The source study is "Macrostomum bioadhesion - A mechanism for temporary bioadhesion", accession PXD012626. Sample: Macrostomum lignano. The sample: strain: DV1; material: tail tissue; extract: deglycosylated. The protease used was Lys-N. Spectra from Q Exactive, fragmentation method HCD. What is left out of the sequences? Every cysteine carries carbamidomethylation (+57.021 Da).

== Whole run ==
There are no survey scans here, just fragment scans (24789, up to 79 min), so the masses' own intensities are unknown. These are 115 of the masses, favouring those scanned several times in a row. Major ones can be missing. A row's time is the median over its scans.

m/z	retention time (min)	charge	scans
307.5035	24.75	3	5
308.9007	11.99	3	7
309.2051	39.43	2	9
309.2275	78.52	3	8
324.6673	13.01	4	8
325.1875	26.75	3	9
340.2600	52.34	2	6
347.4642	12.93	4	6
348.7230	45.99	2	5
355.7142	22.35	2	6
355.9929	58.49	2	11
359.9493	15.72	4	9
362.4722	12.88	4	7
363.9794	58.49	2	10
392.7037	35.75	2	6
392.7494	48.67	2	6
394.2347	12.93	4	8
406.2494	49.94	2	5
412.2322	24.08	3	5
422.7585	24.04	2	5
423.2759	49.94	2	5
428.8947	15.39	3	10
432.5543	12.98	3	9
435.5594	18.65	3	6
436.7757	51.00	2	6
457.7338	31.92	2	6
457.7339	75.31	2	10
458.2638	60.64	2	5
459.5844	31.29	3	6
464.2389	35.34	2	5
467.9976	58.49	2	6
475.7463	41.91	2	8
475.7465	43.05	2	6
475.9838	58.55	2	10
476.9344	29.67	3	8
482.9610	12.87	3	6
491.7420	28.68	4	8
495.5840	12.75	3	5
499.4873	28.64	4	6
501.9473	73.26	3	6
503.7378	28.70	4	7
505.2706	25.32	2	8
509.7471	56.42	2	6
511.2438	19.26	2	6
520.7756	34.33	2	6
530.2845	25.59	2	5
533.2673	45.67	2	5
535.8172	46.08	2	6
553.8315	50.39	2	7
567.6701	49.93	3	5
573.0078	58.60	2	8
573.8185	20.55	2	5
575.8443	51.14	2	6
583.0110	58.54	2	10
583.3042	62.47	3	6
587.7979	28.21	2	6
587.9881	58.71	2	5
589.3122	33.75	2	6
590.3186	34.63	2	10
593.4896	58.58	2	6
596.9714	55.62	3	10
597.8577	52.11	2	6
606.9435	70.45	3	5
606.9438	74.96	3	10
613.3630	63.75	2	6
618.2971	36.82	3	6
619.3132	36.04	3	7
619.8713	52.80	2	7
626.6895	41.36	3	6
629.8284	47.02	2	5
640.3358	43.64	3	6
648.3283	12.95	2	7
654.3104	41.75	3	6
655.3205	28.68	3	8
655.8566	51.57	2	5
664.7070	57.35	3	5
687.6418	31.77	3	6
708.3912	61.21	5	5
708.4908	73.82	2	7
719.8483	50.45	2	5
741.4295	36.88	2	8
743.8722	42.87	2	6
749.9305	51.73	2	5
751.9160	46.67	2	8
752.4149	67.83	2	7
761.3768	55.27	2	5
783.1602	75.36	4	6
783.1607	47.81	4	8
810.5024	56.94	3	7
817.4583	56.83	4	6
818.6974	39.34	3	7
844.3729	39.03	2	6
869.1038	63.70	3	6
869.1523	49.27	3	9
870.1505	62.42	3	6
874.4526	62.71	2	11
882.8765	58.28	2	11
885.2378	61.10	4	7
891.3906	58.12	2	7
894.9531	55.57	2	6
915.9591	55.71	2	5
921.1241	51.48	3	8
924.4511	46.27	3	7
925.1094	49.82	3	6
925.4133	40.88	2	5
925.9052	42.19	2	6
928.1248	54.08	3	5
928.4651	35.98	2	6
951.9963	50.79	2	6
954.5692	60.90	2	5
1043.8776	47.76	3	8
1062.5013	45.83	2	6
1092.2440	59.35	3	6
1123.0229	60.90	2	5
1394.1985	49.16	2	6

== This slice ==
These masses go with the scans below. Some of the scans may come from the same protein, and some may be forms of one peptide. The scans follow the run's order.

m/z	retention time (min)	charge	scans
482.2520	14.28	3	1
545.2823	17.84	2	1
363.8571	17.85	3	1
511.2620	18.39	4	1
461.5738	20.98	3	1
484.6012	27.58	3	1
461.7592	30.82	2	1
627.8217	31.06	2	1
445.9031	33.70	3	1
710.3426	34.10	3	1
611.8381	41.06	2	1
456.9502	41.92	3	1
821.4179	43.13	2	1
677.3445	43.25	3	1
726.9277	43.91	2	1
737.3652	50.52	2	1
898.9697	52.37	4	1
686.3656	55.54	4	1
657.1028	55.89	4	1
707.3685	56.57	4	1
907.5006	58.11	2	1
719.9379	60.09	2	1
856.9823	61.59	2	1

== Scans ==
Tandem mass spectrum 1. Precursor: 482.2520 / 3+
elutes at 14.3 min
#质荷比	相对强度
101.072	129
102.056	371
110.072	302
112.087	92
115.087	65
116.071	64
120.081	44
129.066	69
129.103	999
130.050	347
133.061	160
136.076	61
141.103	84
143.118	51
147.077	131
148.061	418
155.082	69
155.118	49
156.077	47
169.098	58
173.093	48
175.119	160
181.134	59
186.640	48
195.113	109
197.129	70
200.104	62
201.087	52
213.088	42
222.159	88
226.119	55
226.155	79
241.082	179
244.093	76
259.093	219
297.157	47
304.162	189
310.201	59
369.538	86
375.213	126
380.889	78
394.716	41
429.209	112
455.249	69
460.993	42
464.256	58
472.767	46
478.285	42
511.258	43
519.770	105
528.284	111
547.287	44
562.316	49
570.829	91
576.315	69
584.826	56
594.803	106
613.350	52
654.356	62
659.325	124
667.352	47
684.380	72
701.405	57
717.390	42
Proposed sequence: KRAQEAKDQLEE (99%)
Ion assignments:
  101.072 immonium Q
  102.056 immonium E
  112.087 immonium R-NH3
  130.050 y1-H2O+
  148.061 y1+
  259.093 y2-H2O+
  455.249 b8-H2O++
  464.256 b8++
  519.770 b9-NH3++
  528.284 b9++
  576.315 b10-NH3++
  584.826 b10++
  667.352 b6-NH3+
  684.380 b6+

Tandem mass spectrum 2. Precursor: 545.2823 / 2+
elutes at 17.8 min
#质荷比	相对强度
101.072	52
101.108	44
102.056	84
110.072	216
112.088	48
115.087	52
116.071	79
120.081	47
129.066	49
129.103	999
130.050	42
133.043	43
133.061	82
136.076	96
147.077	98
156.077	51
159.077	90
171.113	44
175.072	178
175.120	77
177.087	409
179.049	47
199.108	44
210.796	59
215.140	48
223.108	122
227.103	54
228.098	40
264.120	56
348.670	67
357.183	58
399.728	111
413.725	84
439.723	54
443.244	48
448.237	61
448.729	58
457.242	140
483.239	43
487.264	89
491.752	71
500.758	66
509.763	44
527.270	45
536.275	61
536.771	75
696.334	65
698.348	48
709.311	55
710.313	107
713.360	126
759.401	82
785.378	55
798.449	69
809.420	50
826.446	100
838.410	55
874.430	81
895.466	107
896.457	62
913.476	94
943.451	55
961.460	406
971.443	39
Proposed sequence: KSDRPELSSA (99%)
Ion assignments:
  101.108 a1+
  102.056 immonium E
  112.088 immonium R-NH3
  147.077 int SS-CO
  159.077 y2-H2O+
  175.072 int SS
  177.087 y2+
  199.108 b2-NH3+
  227.103 int PE
  264.120 y3+
  348.670 b6-NH3++
  357.183 b6++
  413.725 b7++
  448.237 b8-H2O++
  448.729 b8-NH3++
  457.242 b8++
  487.264 b4+
  491.752 b9-H2O++
  500.758 b9++
  536.275 precursor-H2O++
  536.771 precursor-NH3++
  696.334 b6-NH3+
  713.360 b6+
  759.401 y7+
  798.449 a7+
  809.420 b7-NH3+
  826.446 b7+
  874.430 y8+
  895.466 b8-H2O+
  896.457 b8-NH3+
  913.476 b8+
  943.451 y9-H2O+
  961.460 y9+

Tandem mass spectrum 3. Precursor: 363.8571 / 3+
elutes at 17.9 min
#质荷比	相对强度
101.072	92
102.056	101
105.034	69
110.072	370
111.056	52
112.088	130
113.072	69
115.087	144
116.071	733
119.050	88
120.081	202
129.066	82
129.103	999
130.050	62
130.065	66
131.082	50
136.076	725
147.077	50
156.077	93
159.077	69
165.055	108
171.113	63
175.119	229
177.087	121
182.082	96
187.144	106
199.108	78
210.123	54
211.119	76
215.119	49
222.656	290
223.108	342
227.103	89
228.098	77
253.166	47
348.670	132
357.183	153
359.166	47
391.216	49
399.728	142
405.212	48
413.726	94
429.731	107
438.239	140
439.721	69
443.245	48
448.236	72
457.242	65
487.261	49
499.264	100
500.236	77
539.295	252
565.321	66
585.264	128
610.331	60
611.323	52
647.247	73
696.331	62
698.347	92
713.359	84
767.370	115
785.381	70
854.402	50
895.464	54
Same neutral mass as scan 2, at another charge and at about the same time. Shared peaks include that scan's b4+, b6+, b6++, b7++, b8++ and y2+.
Proposed sequence: KSDRPELSSA (90%)
Ion assignments:
  102.056 immonium E
  112.088 immonium R-NH3
  159.077 y2-H2O+
  177.087 y2+
  199.108 b2-NH3+
  348.670 b6-NH3++
  357.183 b6++
  405.212 b7-NH3++
  413.726 b7++
  448.236 b8-H2O++
  457.242 b8++
  487.261 b4+
  696.331 b6-NH3+
  713.359 b6+
  895.464 b8-H2O+

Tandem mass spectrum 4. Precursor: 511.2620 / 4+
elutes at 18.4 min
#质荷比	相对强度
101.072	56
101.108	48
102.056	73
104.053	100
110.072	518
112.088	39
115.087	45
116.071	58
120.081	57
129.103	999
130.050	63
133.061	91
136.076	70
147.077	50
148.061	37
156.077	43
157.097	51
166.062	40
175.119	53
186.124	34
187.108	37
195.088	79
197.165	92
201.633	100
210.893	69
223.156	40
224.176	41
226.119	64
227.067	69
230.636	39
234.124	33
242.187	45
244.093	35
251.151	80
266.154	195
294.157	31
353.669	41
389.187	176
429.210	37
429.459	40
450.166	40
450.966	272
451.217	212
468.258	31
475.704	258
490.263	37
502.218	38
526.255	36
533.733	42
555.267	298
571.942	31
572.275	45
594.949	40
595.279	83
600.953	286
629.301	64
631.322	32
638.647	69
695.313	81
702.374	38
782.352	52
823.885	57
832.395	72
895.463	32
Proposed sequence: KLHGVTPSRPMERCRMS (85%); else another sequence or form (15%)
Ion assignments:
  101.108 a1+
  102.056 immonium E
  104.053 immonium M
  110.072 immonium H
  112.088 immonium R-NH3
  224.176 b2-H2O+
  242.187 b2+
  294.157 int HGV
  450.966 y15++++
  451.217 y15++++ iso1
  533.733 y8++
  555.267 y14+++
  600.953 y15+++
  638.647 y16+++
  695.313 y11-NH3++
  823.885 y14-NH3++
  832.395 y14++

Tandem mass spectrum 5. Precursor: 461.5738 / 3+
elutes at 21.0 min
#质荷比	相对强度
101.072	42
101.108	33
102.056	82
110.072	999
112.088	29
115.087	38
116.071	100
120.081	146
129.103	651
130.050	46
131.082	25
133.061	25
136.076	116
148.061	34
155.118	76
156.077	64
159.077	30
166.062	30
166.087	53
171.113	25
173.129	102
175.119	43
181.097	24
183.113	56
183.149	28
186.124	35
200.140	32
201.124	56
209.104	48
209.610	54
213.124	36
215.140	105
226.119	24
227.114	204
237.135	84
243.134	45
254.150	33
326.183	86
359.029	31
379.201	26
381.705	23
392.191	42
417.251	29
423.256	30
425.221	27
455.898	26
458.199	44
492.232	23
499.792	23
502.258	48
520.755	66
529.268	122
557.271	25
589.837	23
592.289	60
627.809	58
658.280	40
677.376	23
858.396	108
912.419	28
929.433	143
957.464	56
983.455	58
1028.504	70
Proposed sequence: KASIAEARDDVHA (99%)
Ion assignments:
  101.108 a1+
  102.056 immonium E
  110.072 immonium H
  112.088 immonium R-NH3
  183.113 b2-NH3+
  200.140 b2+
  209.104 y2-H2O+
  227.114 y2+
  326.183 y3+
  392.191 y7++
  455.898 precursor-NH3+++
  458.199 int ARDD
  492.232 y9++
  520.755 b10-NH3++
  529.268 b10++
  592.289 y11++
  627.809 y12++
  912.419 y8+
  983.455 y9+

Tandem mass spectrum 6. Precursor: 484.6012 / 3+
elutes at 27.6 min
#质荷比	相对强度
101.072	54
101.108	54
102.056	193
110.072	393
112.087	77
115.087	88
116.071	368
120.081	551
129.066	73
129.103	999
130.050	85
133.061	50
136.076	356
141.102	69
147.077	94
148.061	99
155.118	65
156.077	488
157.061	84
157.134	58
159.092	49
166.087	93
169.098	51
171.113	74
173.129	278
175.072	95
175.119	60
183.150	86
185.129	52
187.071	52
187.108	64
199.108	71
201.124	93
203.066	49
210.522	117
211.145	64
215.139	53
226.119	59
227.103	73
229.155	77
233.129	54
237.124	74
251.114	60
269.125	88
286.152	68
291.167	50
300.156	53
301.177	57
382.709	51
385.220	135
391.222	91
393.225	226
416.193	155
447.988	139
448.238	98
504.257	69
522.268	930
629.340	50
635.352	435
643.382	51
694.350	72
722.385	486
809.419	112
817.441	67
Proposed sequence: KKLADSSSIERFA (99%)
Ion assignments:
  101.108 a1+
  102.056 immonium E
  112.087 immonium R-NH3
  120.081 immonium F
  129.103 b2++
  147.077 int SS-CO
  157.061 int SS-H2O
  157.134 int LA-CO
  173.129 int SI-CO
  175.072 int SS
  185.129 int LA
  187.071 int AD
  201.124 int SI
  203.066 int DS
  237.124 y2+
  286.152 int ER
  300.156 int LAD
  393.225 y3+
  504.257 y4-H2O+
  522.268 y4+
  635.352 y5+
  643.382 b6+
  722.385 y6+
  809.419 y7+
  817.441 b8+

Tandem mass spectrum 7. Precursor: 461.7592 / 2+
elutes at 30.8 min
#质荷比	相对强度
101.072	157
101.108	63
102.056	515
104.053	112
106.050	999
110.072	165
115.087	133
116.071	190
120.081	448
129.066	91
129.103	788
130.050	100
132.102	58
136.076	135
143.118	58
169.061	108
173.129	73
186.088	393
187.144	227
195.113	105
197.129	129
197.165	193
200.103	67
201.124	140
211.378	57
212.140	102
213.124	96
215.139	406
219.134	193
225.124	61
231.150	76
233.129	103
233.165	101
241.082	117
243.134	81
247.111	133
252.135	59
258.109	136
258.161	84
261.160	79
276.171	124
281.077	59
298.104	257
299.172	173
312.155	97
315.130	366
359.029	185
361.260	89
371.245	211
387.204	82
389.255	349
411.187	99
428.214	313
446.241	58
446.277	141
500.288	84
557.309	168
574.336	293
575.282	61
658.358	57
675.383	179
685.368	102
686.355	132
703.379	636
Proposed sequence: KFIGQELS as its M+1 isotope (99%)
Ion assignments:
  101.072 immonium Q
  101.108 a1+
  102.056 immonium E
  106.050 y1+
  120.081 immonium F
  201.124 y2-H2O+
  219.134 y2+
  258.161 b2-H2O+
  276.171 b2+
  299.172 int IGQ
  315.130 int GQE
  361.260 a3+
  371.245 b3-H2O+
  389.255 b3+
  428.214 int IGQE
  446.241 int FIGQ
  446.277 b4+
  557.309 b5-NH3+
  574.336 b5+
  675.383 a6+
  685.368 b6-H2O+
  686.355 b6-NH3+
  703.379 b6+

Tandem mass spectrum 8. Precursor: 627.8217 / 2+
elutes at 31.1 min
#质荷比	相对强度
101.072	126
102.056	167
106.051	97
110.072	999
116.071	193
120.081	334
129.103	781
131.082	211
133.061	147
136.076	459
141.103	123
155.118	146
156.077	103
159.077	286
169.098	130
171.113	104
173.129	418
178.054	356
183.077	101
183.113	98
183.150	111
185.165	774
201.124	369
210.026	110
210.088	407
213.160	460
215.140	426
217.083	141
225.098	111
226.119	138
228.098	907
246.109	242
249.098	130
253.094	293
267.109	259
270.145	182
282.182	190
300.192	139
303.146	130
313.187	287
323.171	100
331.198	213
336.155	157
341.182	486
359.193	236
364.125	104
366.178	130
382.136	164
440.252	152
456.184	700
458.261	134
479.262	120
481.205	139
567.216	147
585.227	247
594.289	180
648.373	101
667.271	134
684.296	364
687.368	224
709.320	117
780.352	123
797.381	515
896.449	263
Proposed sequence: ASSLVIVEHDNA (99%)
Ion assignments:
  102.056 immonium E
  110.072 immonium H
  131.082 a2+
  159.077 b2+
  228.098 b3-H2O+
  246.109 b3+
  282.182 int SLV-H2O
  300.192 int SLV
  331.198 a4+
  341.182 b4-H2O+
  359.193 b4+
  364.125 int EHD-H2O
  366.178 int VEH
  382.136 int EHD
  440.252 b5-H2O+
  456.184 y4+
  458.261 b5+
  479.262 int IVEH
  481.205 int VEHD
  567.216 y5-H2O+
  585.227 y5+
  667.271 y6-NH3+
  684.296 y6+
  780.352 y7-NH3+
  797.381 y7+
  896.449 y8+

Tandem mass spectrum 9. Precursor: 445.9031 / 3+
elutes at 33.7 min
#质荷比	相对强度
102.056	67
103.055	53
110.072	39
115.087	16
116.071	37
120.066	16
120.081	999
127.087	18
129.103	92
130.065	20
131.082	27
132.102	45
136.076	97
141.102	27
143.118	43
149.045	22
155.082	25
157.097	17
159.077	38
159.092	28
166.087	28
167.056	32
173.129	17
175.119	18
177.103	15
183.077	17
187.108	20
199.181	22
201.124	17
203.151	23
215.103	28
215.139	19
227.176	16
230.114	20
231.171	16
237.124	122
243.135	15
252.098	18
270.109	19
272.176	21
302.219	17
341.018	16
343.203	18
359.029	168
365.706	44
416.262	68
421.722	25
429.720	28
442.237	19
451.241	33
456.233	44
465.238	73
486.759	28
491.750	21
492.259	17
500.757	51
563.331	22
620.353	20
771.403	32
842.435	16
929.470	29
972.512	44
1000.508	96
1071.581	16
Proposed sequence: KRDELESAAVFA (90%)
Ion assignments:
  102.056 immonium E
  120.081 immonium F
  131.082 int SA-CO
  159.077 int SA
  215.139 int EL-CO
  230.114 int SAA
  237.124 y2+
  243.135 int EL
  429.720 b7++
  456.233 b8-H2O++
  465.238 b8++
  491.750 b9-H2O++
  500.757 b9++
  771.403 b6+
  929.470 b8+
  972.512 a9+
  1000.508 b9+

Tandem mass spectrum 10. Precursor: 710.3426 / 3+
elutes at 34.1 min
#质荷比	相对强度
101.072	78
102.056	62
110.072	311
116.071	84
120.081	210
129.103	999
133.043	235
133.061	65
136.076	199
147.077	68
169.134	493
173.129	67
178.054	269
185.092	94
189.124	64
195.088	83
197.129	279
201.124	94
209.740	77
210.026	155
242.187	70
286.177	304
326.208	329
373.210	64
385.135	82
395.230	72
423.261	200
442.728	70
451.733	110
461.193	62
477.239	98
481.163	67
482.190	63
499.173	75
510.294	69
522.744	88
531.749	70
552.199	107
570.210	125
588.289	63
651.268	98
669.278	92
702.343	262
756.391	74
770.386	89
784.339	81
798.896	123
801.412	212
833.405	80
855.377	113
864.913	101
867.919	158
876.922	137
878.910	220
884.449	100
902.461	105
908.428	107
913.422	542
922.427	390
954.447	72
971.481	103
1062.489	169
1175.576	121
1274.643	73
Proposed sequence: KLSGSGGDVTCLVAGHGCSPVA (99%)
Ion assignments:
  110.072 immonium H
  133.043 immonium C(cam)
  189.124 y2+
  242.187 b2+
  286.177 y3+
  373.210 y4+
  442.728 b10-H2O++
  451.733 b10++
  522.744 b11-H2O++
  531.749 b11++
  588.289 b12++
  702.343 b8+
  770.386 b16++
  784.339 y8+
  798.896 b17++
  801.412 b9+
  855.377 y9+
  878.910 b18++
  884.449 b10-H2O+
  902.461 b10+
  913.422 b19-H2O++
  922.427 b19++
  954.447 y10+
  1062.489 b11+
  1175.576 b12+
  1274.643 b13+

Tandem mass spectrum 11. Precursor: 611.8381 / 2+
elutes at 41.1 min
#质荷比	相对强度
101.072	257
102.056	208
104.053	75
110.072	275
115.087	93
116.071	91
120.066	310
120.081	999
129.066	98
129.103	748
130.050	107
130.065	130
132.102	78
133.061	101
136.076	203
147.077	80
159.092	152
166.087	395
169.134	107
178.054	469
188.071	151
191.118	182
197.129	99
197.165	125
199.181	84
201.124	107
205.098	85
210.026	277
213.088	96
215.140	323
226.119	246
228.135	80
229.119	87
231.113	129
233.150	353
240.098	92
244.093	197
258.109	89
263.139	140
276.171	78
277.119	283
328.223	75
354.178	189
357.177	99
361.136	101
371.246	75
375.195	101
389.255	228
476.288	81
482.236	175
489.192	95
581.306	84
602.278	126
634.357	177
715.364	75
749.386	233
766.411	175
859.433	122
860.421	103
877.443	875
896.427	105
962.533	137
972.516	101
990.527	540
Proposed sequence: KFLSSADQLLT (99%)
Ion assignments:
  101.072 immonium Q
  102.056 y1-H2O+
  120.066 y1+
  120.081 immonium F
  201.124 int LS
  215.140 y2-H2O+
  233.150 y2+
  244.093 int DQ
  276.171 b2+
  328.223 y3-H2O+
  357.177 int DQL
  361.136 int SSAD
  371.246 b3-H2O+
  375.195 b7++
  389.255 b3+
  476.288 b4+
  634.357 b6+
  749.386 b7+
  859.433 b8-H2O+
  860.421 b8-NH3+
  877.443 b8+
  962.533 a9+
  972.516 b9-H2O+
  990.527 b9+

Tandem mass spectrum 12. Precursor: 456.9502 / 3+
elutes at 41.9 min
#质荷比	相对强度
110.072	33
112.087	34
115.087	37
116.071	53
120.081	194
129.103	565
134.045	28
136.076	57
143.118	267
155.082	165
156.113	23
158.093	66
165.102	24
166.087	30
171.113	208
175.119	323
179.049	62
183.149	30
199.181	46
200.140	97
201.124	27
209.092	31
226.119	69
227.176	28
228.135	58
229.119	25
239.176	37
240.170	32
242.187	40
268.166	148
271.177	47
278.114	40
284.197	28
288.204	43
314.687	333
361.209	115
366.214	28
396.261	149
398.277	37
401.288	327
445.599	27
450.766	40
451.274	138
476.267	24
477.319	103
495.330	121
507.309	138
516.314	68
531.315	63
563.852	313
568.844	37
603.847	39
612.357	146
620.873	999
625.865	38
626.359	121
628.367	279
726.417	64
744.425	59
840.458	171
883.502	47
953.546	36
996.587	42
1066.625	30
Proposed sequence: KNLLRDLDLLR (99%)
Ion assignments:
  112.087 immonium R-NH3
  158.093 y1-NH3+
  175.119 y1+
  199.181 int LL-CO
  200.140 int NL-CO
  201.124 int DL-CO
  226.119 b2-NH3+
  227.176 int LL
  228.135 int NL
  229.119 int DL
  271.177 y2-NH3+
  288.204 y2+
  401.288 y3+
  450.766 y7++
  451.274 precursor-NH3+++
  476.267 b8-NH3++
  507.309 y8++
  516.314 y4+
  563.852 y9++
  612.357 y10-NH3++
  620.873 y10++
  726.417 y6-H2O+
  744.425 y6+
  883.502 y7-NH3+
  996.587 y8-NH3+

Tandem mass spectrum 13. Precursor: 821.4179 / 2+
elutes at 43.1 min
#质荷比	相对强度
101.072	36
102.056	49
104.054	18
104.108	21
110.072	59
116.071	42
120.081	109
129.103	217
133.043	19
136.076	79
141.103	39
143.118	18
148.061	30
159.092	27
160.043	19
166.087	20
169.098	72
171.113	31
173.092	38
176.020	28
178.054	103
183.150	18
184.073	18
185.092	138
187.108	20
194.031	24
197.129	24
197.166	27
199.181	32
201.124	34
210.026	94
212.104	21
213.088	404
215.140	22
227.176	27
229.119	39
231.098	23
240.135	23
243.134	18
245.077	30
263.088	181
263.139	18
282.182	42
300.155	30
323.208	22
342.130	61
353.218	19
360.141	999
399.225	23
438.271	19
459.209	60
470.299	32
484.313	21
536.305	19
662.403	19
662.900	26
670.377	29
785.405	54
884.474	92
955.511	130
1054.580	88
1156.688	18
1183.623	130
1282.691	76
Proposed sequence: KLLDAEDVAVEVPDE (99%)
Ion assignments:
  102.056 immonium E
  143.118 int VA-CO
  148.061 y1+
  171.113 int VA
  185.092 int PD-CO
  197.129 int VP
  199.181 int LL-CO
  201.124 int LD-CO
  213.088 int PD
  227.176 int LL
  229.119 int LD
  245.077 y2-H2O+
  263.088 y2+
  300.155 int LDA
  342.130 y3-H2O+
  360.141 y3+
  399.225 int VAVE
  459.209 y4+
  470.299 b4+
  670.377 b6+
  785.405 b7+
  884.474 b8+
  955.511 b9+
  1054.580 b10+
  1183.623 b11+
  1282.691 b12+

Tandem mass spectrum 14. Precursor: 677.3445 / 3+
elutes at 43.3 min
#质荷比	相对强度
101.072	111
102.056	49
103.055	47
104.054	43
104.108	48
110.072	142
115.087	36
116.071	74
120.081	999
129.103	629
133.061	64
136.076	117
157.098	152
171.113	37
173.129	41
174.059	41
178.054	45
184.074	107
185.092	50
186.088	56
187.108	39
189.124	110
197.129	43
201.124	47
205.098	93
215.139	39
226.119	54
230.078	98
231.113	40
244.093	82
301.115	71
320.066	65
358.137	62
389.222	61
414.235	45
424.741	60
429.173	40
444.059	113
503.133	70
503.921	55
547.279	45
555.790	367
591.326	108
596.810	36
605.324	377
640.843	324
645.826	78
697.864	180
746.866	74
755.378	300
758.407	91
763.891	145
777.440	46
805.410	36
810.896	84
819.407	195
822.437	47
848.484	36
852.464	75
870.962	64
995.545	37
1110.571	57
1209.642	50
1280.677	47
Proposed sequence: KLGNLNHAFDVANDQFGVA (99%)
Ion assignments:
  101.072 immonium Q
  110.072 immonium H
  120.081 immonium F
  129.103 int GV-CO
  157.098 int GV
  171.113 y2-H2O+
  186.088 int AN
  189.124 y2+
  205.098 int FG
  230.078 int ND
  244.093 int DQ
  301.115 int AND
  358.137 int NDQ
  389.222 b7++
  424.741 b8++
  429.173 int ANDQ
  547.279 b10-NH3++
  555.790 b10++
  596.810 b11-NH3++
  605.324 b11++
  640.843 b12++
  697.864 b13++
  746.866 b14-NH3++
  755.378 b14++
  777.440 b7+
  810.896 b15-NH3++
  819.407 b15++
  995.545 b9+
  1110.571 b10+
  1209.642 b11+
  1280.677 b12+

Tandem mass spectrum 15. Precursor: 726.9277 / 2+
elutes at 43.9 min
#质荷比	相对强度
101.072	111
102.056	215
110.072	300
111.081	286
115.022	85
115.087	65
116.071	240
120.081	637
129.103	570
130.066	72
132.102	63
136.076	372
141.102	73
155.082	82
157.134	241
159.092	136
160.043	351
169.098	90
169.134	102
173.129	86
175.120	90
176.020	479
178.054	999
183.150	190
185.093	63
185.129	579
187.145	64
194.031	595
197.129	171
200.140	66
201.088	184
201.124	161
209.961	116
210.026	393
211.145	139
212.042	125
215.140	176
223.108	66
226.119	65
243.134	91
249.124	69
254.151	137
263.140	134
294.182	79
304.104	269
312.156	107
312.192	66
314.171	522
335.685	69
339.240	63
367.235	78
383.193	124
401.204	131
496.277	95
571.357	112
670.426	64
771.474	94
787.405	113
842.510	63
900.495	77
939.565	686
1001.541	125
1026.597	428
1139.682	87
Proposed sequence: LAEISPATVTVRVP (99%)
Ion assignments:
  102.056 immonium E
  116.071 y1+
  157.134 a2+
  185.129 b2+
  197.129 y2-H2O+
  215.140 y2+
  314.171 b3+
  401.204 int AEIS
  496.277 b5-H2O+
  571.357 y5+
  670.426 y6+
  771.474 y7+
  842.510 y8+
  939.565 y9+
  1026.597 y10+
  1139.682 y11+

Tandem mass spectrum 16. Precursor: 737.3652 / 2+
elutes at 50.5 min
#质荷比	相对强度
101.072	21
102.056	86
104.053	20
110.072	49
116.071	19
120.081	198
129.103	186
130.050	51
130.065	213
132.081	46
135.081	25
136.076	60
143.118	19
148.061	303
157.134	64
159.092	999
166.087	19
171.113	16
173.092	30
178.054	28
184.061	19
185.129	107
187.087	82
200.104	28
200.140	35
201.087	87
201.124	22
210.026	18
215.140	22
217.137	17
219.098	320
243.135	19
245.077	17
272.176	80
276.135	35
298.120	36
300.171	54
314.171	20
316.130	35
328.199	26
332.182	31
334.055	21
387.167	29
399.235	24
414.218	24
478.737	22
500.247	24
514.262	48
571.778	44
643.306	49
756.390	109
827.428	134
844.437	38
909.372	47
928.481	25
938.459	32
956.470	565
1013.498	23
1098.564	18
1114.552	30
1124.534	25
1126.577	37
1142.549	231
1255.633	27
Proposed sequence: KAQADELAEWLAE (99%)
Ion assignments:
  101.072 immonium Q
  102.056 immonium E
  130.050 y1-H2O+
  148.061 y1+
  157.134 int LA-CO
  159.092 immonium W
  185.129 int LA
  200.104 int AQ
  200.140 b2+
  201.087 y2-H2O+
  215.140 int EL-CO
  219.098 y2+
  243.135 int EL
  245.077 int DE
  272.176 int WL-CO
  298.120 int EW-H2O
  300.171 int WL
  314.171 y3-H2O+
  316.130 int EW
  328.199 b3+
  332.182 y3+
  387.167 int AEW
  399.235 b4+
  414.218 b8++
  478.737 b9++
  500.247 y4-H2O+
  514.262 b5+
  571.778 b10++
  643.306 b6+
  756.390 b7+
  827.428 b8+
  928.481 a9+
  938.459 b9-H2O+
  956.470 b9+
  1114.552 a10+
  1124.534 b10-H2O+
  1142.549 b10+
  1255.633 b11+

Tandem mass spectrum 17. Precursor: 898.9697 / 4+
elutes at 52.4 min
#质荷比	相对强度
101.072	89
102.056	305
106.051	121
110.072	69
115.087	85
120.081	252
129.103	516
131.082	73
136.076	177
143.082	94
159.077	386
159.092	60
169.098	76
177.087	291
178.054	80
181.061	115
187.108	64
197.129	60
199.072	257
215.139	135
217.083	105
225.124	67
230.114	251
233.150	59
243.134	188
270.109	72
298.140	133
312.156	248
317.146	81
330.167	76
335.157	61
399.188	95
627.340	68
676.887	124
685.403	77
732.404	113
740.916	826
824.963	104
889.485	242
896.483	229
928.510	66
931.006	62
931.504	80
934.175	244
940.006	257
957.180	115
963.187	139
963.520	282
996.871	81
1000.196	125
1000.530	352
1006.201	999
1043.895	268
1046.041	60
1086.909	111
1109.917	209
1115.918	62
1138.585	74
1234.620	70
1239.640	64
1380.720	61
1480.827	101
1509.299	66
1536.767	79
Proposed sequence: KLNNVETRLGNLQPAETPDQLRAQLSELESAAS (99%)
Ion assignments:
  101.072 immonium Q
  102.056 immonium E
  106.051 y1+
  115.087 int AA-CO
  143.082 int AA
  159.077 y2-H2O+
  169.098 int PA
  177.087 y2+
  199.072 int SE-H2O
  215.139 int EL-CO
  217.083 int SE
  225.124 int EL-H2O
  230.114 y3-H2O+
  243.134 int EL
  298.140 int PAE
  312.156 int VET-H2O
  317.146 y4-H2O+
  330.167 int VET
  335.157 y4+
  399.188 int PAET
  676.887 b12++
  732.404 b13-NH3++
  740.916 b13++
  824.963 b15++
  889.485 b16++
  896.483 b24+++
  931.006 b17-H2O++
  931.504 b17-H2O++ iso1
  934.175 b25+++
  940.006 b17++
  963.187 b26+++
  963.520 b26+++ iso1
  1006.201 b27+++
  1043.895 b28+++
  1046.041 b19++
  1086.909 b29+++
  1115.918 b30+++
  1234.620 y23++
  1480.827 b13+

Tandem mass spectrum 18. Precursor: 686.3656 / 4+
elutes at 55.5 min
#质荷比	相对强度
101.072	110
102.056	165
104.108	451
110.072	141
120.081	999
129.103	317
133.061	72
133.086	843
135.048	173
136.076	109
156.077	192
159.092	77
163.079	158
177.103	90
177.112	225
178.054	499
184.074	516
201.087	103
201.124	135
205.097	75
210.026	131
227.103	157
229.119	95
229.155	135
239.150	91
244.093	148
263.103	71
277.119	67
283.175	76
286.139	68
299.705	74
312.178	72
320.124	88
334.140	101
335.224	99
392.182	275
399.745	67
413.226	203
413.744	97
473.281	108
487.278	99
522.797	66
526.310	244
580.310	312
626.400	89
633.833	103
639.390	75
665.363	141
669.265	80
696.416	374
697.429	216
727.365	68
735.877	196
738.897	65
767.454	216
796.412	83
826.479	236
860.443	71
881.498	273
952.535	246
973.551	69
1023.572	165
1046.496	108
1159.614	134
Proposed sequence: KRDLLAEFADLGFDQAANAGLITRH (99%)
Ion assignments:
  101.072 immonium Q
  102.056 immonium E
  110.072 immonium H
  120.081 immonium F
  156.077 y1+
  177.103 int GF-CO
  201.087 int AE
  201.124 int DL-CO
  205.097 int GF
  229.119 int DL
  244.093 int DQ
  263.103 int FD
  277.119 int EF
  286.139 int DLG
  312.178 y2+
  320.124 int GFD
  334.140 int FAD
  413.226 y3+
  413.744 b7++
  487.278 b8++
  522.797 b9++
  526.310 y4+
  580.310 b10++
  626.400 b5+
  633.833 y12++
  639.390 y5+
  665.363 b12++
  696.416 y6+
  727.365 y14-NH3++
  735.877 y14++
  738.897 b13++
  767.454 y7+
  796.412 b14++
  826.479 b7+
  860.443 b15++
  881.498 y8+
  952.535 y9+
  973.551 b8+
  1023.572 y10+
  1159.614 b10+

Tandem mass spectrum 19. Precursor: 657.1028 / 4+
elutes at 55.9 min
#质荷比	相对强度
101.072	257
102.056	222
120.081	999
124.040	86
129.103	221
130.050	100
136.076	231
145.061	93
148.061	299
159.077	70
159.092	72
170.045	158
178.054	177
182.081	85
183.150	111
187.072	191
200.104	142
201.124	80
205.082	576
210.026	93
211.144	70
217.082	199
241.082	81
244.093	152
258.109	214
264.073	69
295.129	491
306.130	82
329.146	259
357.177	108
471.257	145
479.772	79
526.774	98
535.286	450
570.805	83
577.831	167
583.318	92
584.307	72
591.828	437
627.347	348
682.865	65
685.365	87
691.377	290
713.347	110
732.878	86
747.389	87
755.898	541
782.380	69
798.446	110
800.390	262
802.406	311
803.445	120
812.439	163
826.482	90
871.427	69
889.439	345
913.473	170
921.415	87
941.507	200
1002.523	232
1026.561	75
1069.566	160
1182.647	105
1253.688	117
Proposed sequence: KARLDEIDQLAQELLSPRTAATDA (99%)
Ion assignments:
  101.072 immonium Q
  102.056 immonium E
  187.072 y2-H2O+
  200.104 int AQ
  201.124 int LS
  205.082 y2+
  217.082 int TD
  244.093 int DQ
  258.109 int QE
  306.130 y3+
  329.146 int AQE
  357.177 int IDQ
  471.257 b8++
  526.774 b9-NH3++
  535.286 b9++
  583.318 b10-NH3++
  591.828 b10++
  627.347 b11++
  682.865 b12-NH3++
  691.377 b12++
  747.389 b13-NH3++
  755.898 b13++
  802.406 y8+
  812.439 b14++
  826.482 b7+
  871.427 y9-H2O+
  889.439 y9+
  941.507 b8+
  1002.523 y10+
  1069.566 b9+
  1182.647 b10+
  1253.688 b11+

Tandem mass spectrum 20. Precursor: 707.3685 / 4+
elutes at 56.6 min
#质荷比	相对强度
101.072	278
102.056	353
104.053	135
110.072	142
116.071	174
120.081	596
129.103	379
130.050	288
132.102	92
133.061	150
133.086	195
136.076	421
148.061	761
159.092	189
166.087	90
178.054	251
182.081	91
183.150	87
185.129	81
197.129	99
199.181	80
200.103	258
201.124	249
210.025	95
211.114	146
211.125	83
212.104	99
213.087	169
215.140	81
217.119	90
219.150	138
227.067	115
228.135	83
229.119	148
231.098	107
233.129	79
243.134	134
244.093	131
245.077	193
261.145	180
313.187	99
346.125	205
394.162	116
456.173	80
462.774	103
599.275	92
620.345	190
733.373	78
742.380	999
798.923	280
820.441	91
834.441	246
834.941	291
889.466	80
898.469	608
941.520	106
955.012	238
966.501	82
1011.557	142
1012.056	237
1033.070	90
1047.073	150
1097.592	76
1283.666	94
Proposed sequence: KRRPTLGDISDEDIAQLLAQTEDLE (90%)
Ion assignments:
  101.072 immonium Q
  102.056 immonium E
  130.050 y1-H2O+
  148.061 y1+
  243.134 y2-H2O+
  261.145 y2+
  313.187 int IAQ
  346.125 int TED
  462.774 b8++
  620.345 b11++
  733.373 b13-H2O++
  742.380 b13++
  798.923 b14++
  834.441 b15++
  834.941 b15++ iso1
  889.466 b16-H2O++
  898.469 b16++
  955.012 b17++
  1011.557 b18++
  1012.056 b18++ iso1
  1047.073 b19++
  1283.666 b23++

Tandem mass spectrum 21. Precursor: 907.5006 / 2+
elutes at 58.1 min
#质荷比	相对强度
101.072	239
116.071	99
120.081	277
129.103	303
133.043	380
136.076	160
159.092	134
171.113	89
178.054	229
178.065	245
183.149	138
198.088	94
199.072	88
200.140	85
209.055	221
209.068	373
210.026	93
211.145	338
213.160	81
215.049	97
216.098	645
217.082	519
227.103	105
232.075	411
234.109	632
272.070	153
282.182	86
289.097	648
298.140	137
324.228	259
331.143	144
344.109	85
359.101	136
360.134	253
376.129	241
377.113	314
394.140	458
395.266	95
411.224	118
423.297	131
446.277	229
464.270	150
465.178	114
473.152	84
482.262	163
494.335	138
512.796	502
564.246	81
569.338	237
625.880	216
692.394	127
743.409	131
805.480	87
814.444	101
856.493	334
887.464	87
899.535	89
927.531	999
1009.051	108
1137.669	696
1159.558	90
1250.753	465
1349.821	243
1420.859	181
Proposed sequence: KGFLPEALAPLIVACQS (99%)
Ion assignments:
  101.072 immonium Q
  120.081 immonium F
  133.043 immonium C(cam)
  171.113 int VA
  183.149 int LP-CO
  211.145 int LP
  213.160 int IV
  216.098 y2-H2O+
  217.082 y2-NH3+
  227.103 int PE
  232.075 int AC
  234.109 y2+
  282.182 int LAP
  289.097 int CQ
  298.140 int PEA
  324.228 int PLI
  331.143 int VAC
  360.134 int ACQ
  376.129 y3-H2O+
  377.113 y3-NH3+
  394.140 y3+
  395.266 int LAPL
  411.224 int LPEA
  423.297 int PLIV
  446.277 b4+
  464.270 b9++
  465.178 y4+
  482.262 int PEALA
  494.335 int PLIVA
  512.796 b10++
  564.246 y5+
  569.338 b11++
  625.880 b12++
  743.409 b7+
  856.493 b8+
  887.464 y8+
  899.535 a9+
  927.531 b9+
  1137.669 b11+
  1250.753 b12+
  1349.821 b13+
  1420.859 b14+

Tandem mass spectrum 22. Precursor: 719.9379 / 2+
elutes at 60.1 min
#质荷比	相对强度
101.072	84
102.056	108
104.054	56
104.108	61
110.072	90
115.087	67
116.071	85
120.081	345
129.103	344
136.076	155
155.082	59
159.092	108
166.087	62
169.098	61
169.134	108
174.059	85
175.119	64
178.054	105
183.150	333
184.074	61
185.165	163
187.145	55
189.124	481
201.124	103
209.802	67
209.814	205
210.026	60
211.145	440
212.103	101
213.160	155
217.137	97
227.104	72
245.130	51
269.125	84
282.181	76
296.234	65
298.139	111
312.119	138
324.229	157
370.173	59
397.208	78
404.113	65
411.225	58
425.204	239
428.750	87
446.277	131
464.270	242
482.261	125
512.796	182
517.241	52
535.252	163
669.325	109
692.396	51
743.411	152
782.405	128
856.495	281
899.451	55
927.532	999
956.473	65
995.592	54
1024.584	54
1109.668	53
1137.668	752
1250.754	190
Compared with scan 21, the neutral mass is about 375.13 Da lighter. Recurring here: scan 21's b4+, b7+, b8+, b9+, b9++, b10++, b11+ and b12+. Moved by the same mass: scan 21's y5+ to 189.124 (y2+ here).
Proposed sequence: KGFLPEALAPLIVA (99%)
Ion assignments:
  102.056 immonium E
  120.081 immonium F
  169.098 b2-NH3+
  183.150 int LP-CO
  185.165 int IV-CO
  189.124 y2+
  211.145 int LP
  213.160 int IV
  227.104 int PE
  282.181 int LAP
  298.139 int PEA
  324.229 int PLI
  411.225 int LPEA
  428.750 b8++
  446.277 b4+
  464.270 b9++
  482.261 int PEALA
  512.796 b10++
  743.411 b7+
  856.495 b8+
  927.532 b9+
  1024.584 b10+
  1109.668 a11+
  1137.668 b11+
  1250.754 b12+

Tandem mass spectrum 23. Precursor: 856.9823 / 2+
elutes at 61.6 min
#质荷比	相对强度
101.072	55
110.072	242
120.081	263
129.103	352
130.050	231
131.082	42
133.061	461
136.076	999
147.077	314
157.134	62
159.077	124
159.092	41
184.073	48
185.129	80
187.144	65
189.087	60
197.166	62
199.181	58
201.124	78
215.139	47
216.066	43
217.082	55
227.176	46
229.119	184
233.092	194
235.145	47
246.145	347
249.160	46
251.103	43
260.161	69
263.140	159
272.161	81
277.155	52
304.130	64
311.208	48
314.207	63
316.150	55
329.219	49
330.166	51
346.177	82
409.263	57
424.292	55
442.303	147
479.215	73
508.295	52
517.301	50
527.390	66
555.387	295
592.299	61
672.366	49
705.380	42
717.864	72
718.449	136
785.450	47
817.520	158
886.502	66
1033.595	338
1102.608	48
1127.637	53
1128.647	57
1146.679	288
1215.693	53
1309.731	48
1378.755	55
Proposed sequence: KSIIIYVTDLYSALN (99%)
Ion assignments:
  131.082 int SA-CO
  133.061 y1+
  136.076 immonium Y
  157.134 int AL-CO
  159.077 int SA
  185.129 int AL
  189.087 int TD-CO
  199.181 int II-CO
  201.124 int SI
  217.082 int TD
  227.176 int II
  229.119 y2-NH3+
  233.092 int YS-H2O
  235.145 int YV-CO
  246.145 y2+
  249.160 int IY-CO
  251.103 int YS
  263.140 int YV
  272.161 int SAL
  277.155 int IY
  311.208 b3-H2O+
  314.207 int SII
  316.150 int VTD
  329.219 b3+
  330.166 int TDL
  409.263 b7++
  424.292 b4-H2O+
  442.303 b4+
  479.215 int YVTD
  508.295 b9-H2O++
  517.301 b9++
  527.390 a5+
  555.387 b5+
  718.449 b6+
  817.520 b7+
  1033.595 b9+
  1146.679 b10+
  1309.731 b11+
  1378.755 b12-H2O+

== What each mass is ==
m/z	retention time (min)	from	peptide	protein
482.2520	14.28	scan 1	KRAQEAKDQLEE	Spectrin beta chain (A0A267EED9)
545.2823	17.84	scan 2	KSDRPELSSA	Electron transfer flavoprotein alpha/beta-subunit N-terminal domain-containing protein (A0A267G3A3)
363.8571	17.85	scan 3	KSDRPELSSA	Electron transfer flavoprotein alpha/beta-subunit N-terminal domain-containing protein (A0A267G3A3)
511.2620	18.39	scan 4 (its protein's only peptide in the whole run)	KLHGVTPSRPMERCRMS	Large ribosomal subunit protein eL34 (A0A1I8HWV5) (rests on one peptide)
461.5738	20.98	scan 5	KASIAEARDDVHA	Spectrin beta chain (A0A267EED9)
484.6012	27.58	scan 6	KKLADSSSIERFA	Spectrin beta chain (A0A267EED9)
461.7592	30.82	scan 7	KFIGQELS as its M+1 isotope	Electron transfer flavoprotein alpha/beta-subunit N-terminal domain-containing protein (A0A267G3A3)
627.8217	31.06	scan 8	ASSLVIVEHDNA	Electron transfer flavoprotein alpha/beta-subunit N-terminal domain-containing protein (A0A267G3A3)
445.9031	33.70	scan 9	KRDELESAAVFA	Spectrin beta chain (A0A267EED9)
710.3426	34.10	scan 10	KLSGSGGDVTCLVAGHGCSPVA	Electron transfer flavoprotein alpha/beta-subunit N-terminal domain-containing protein (A0A267G3A3)
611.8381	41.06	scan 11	KFLSSADQLLT	Spectrin beta chain (A0A267EED9)
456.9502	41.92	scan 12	KNLLRDLDLLR	Spectrin beta chain (A0A267EED9)
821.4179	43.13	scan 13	KLLDAEDVAVEVPDE	Spectrin beta chain (A0A267EED9)
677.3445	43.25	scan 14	KLGNLNHAFDVANDQFGVA	Spectrin beta chain (A0A267EED9)
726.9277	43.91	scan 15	LAEISPATVTVRVP	Spectrin beta chain (A0A267EED9)
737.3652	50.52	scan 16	KAQADELAEWLAE	Spectrin beta chain (A0A267EED9)
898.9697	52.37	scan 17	KLNNVETRLGNLQPAETPDQLRAQLSELESAAS	Spectrin beta chain (A0A267EED9)
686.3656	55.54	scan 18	KRDLLAEFADLGFDQAANAGLITRH	Spectrin beta chain (A0A267EED9)
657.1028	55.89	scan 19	KARLDEIDQLAQELLSPRTAATDA	Spectrin beta chain (A0A267EED9)
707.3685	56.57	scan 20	KRRPTLGDISDEDIAQLLAQTEDLE	Spectrin beta chain (A0A267EED9)
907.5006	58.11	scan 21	KGFLPEALAPLIVACQS	Electron transfer flavoprotein alpha/beta-subunit N-terminal domain-containing protein (A0A267G3A3)
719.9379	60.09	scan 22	KGFLPEALAPLIVA	Electron transfer flavoprotein alpha/beta-subunit N-terminal domain-containing protein (A0A267G3A3)
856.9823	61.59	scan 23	KSIIIYVTDLYSALN	Spectrin beta chain (A0A267EED9)

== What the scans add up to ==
- Scans 1, 5, 6, 9, 11, 12, 13, 14, 15, 16, 17, 18, 19, 20 and 23: 15 peptides of Spectrin beta chain (BOX15_Mlig003403g1, A0A267EED9). These scans cover residues 219-267, 488-500, 927-940, 1088-1111, 1151-1211, 1301-1325, 1374-1417, 1469-1480 and 1483-1495 of its 4092 residues.
- Scans 2, 3, 7, 8, 10, 21 and 22: 6 peptides of Electron transfer flavoprotein alpha/beta-subunit N-terminal domain-containing protein (BOX15_Mlig014121g3, A0A267G3A3). These scans cover residues 81-92, 107-128, 149-165 and 264-281 of its 397 residues.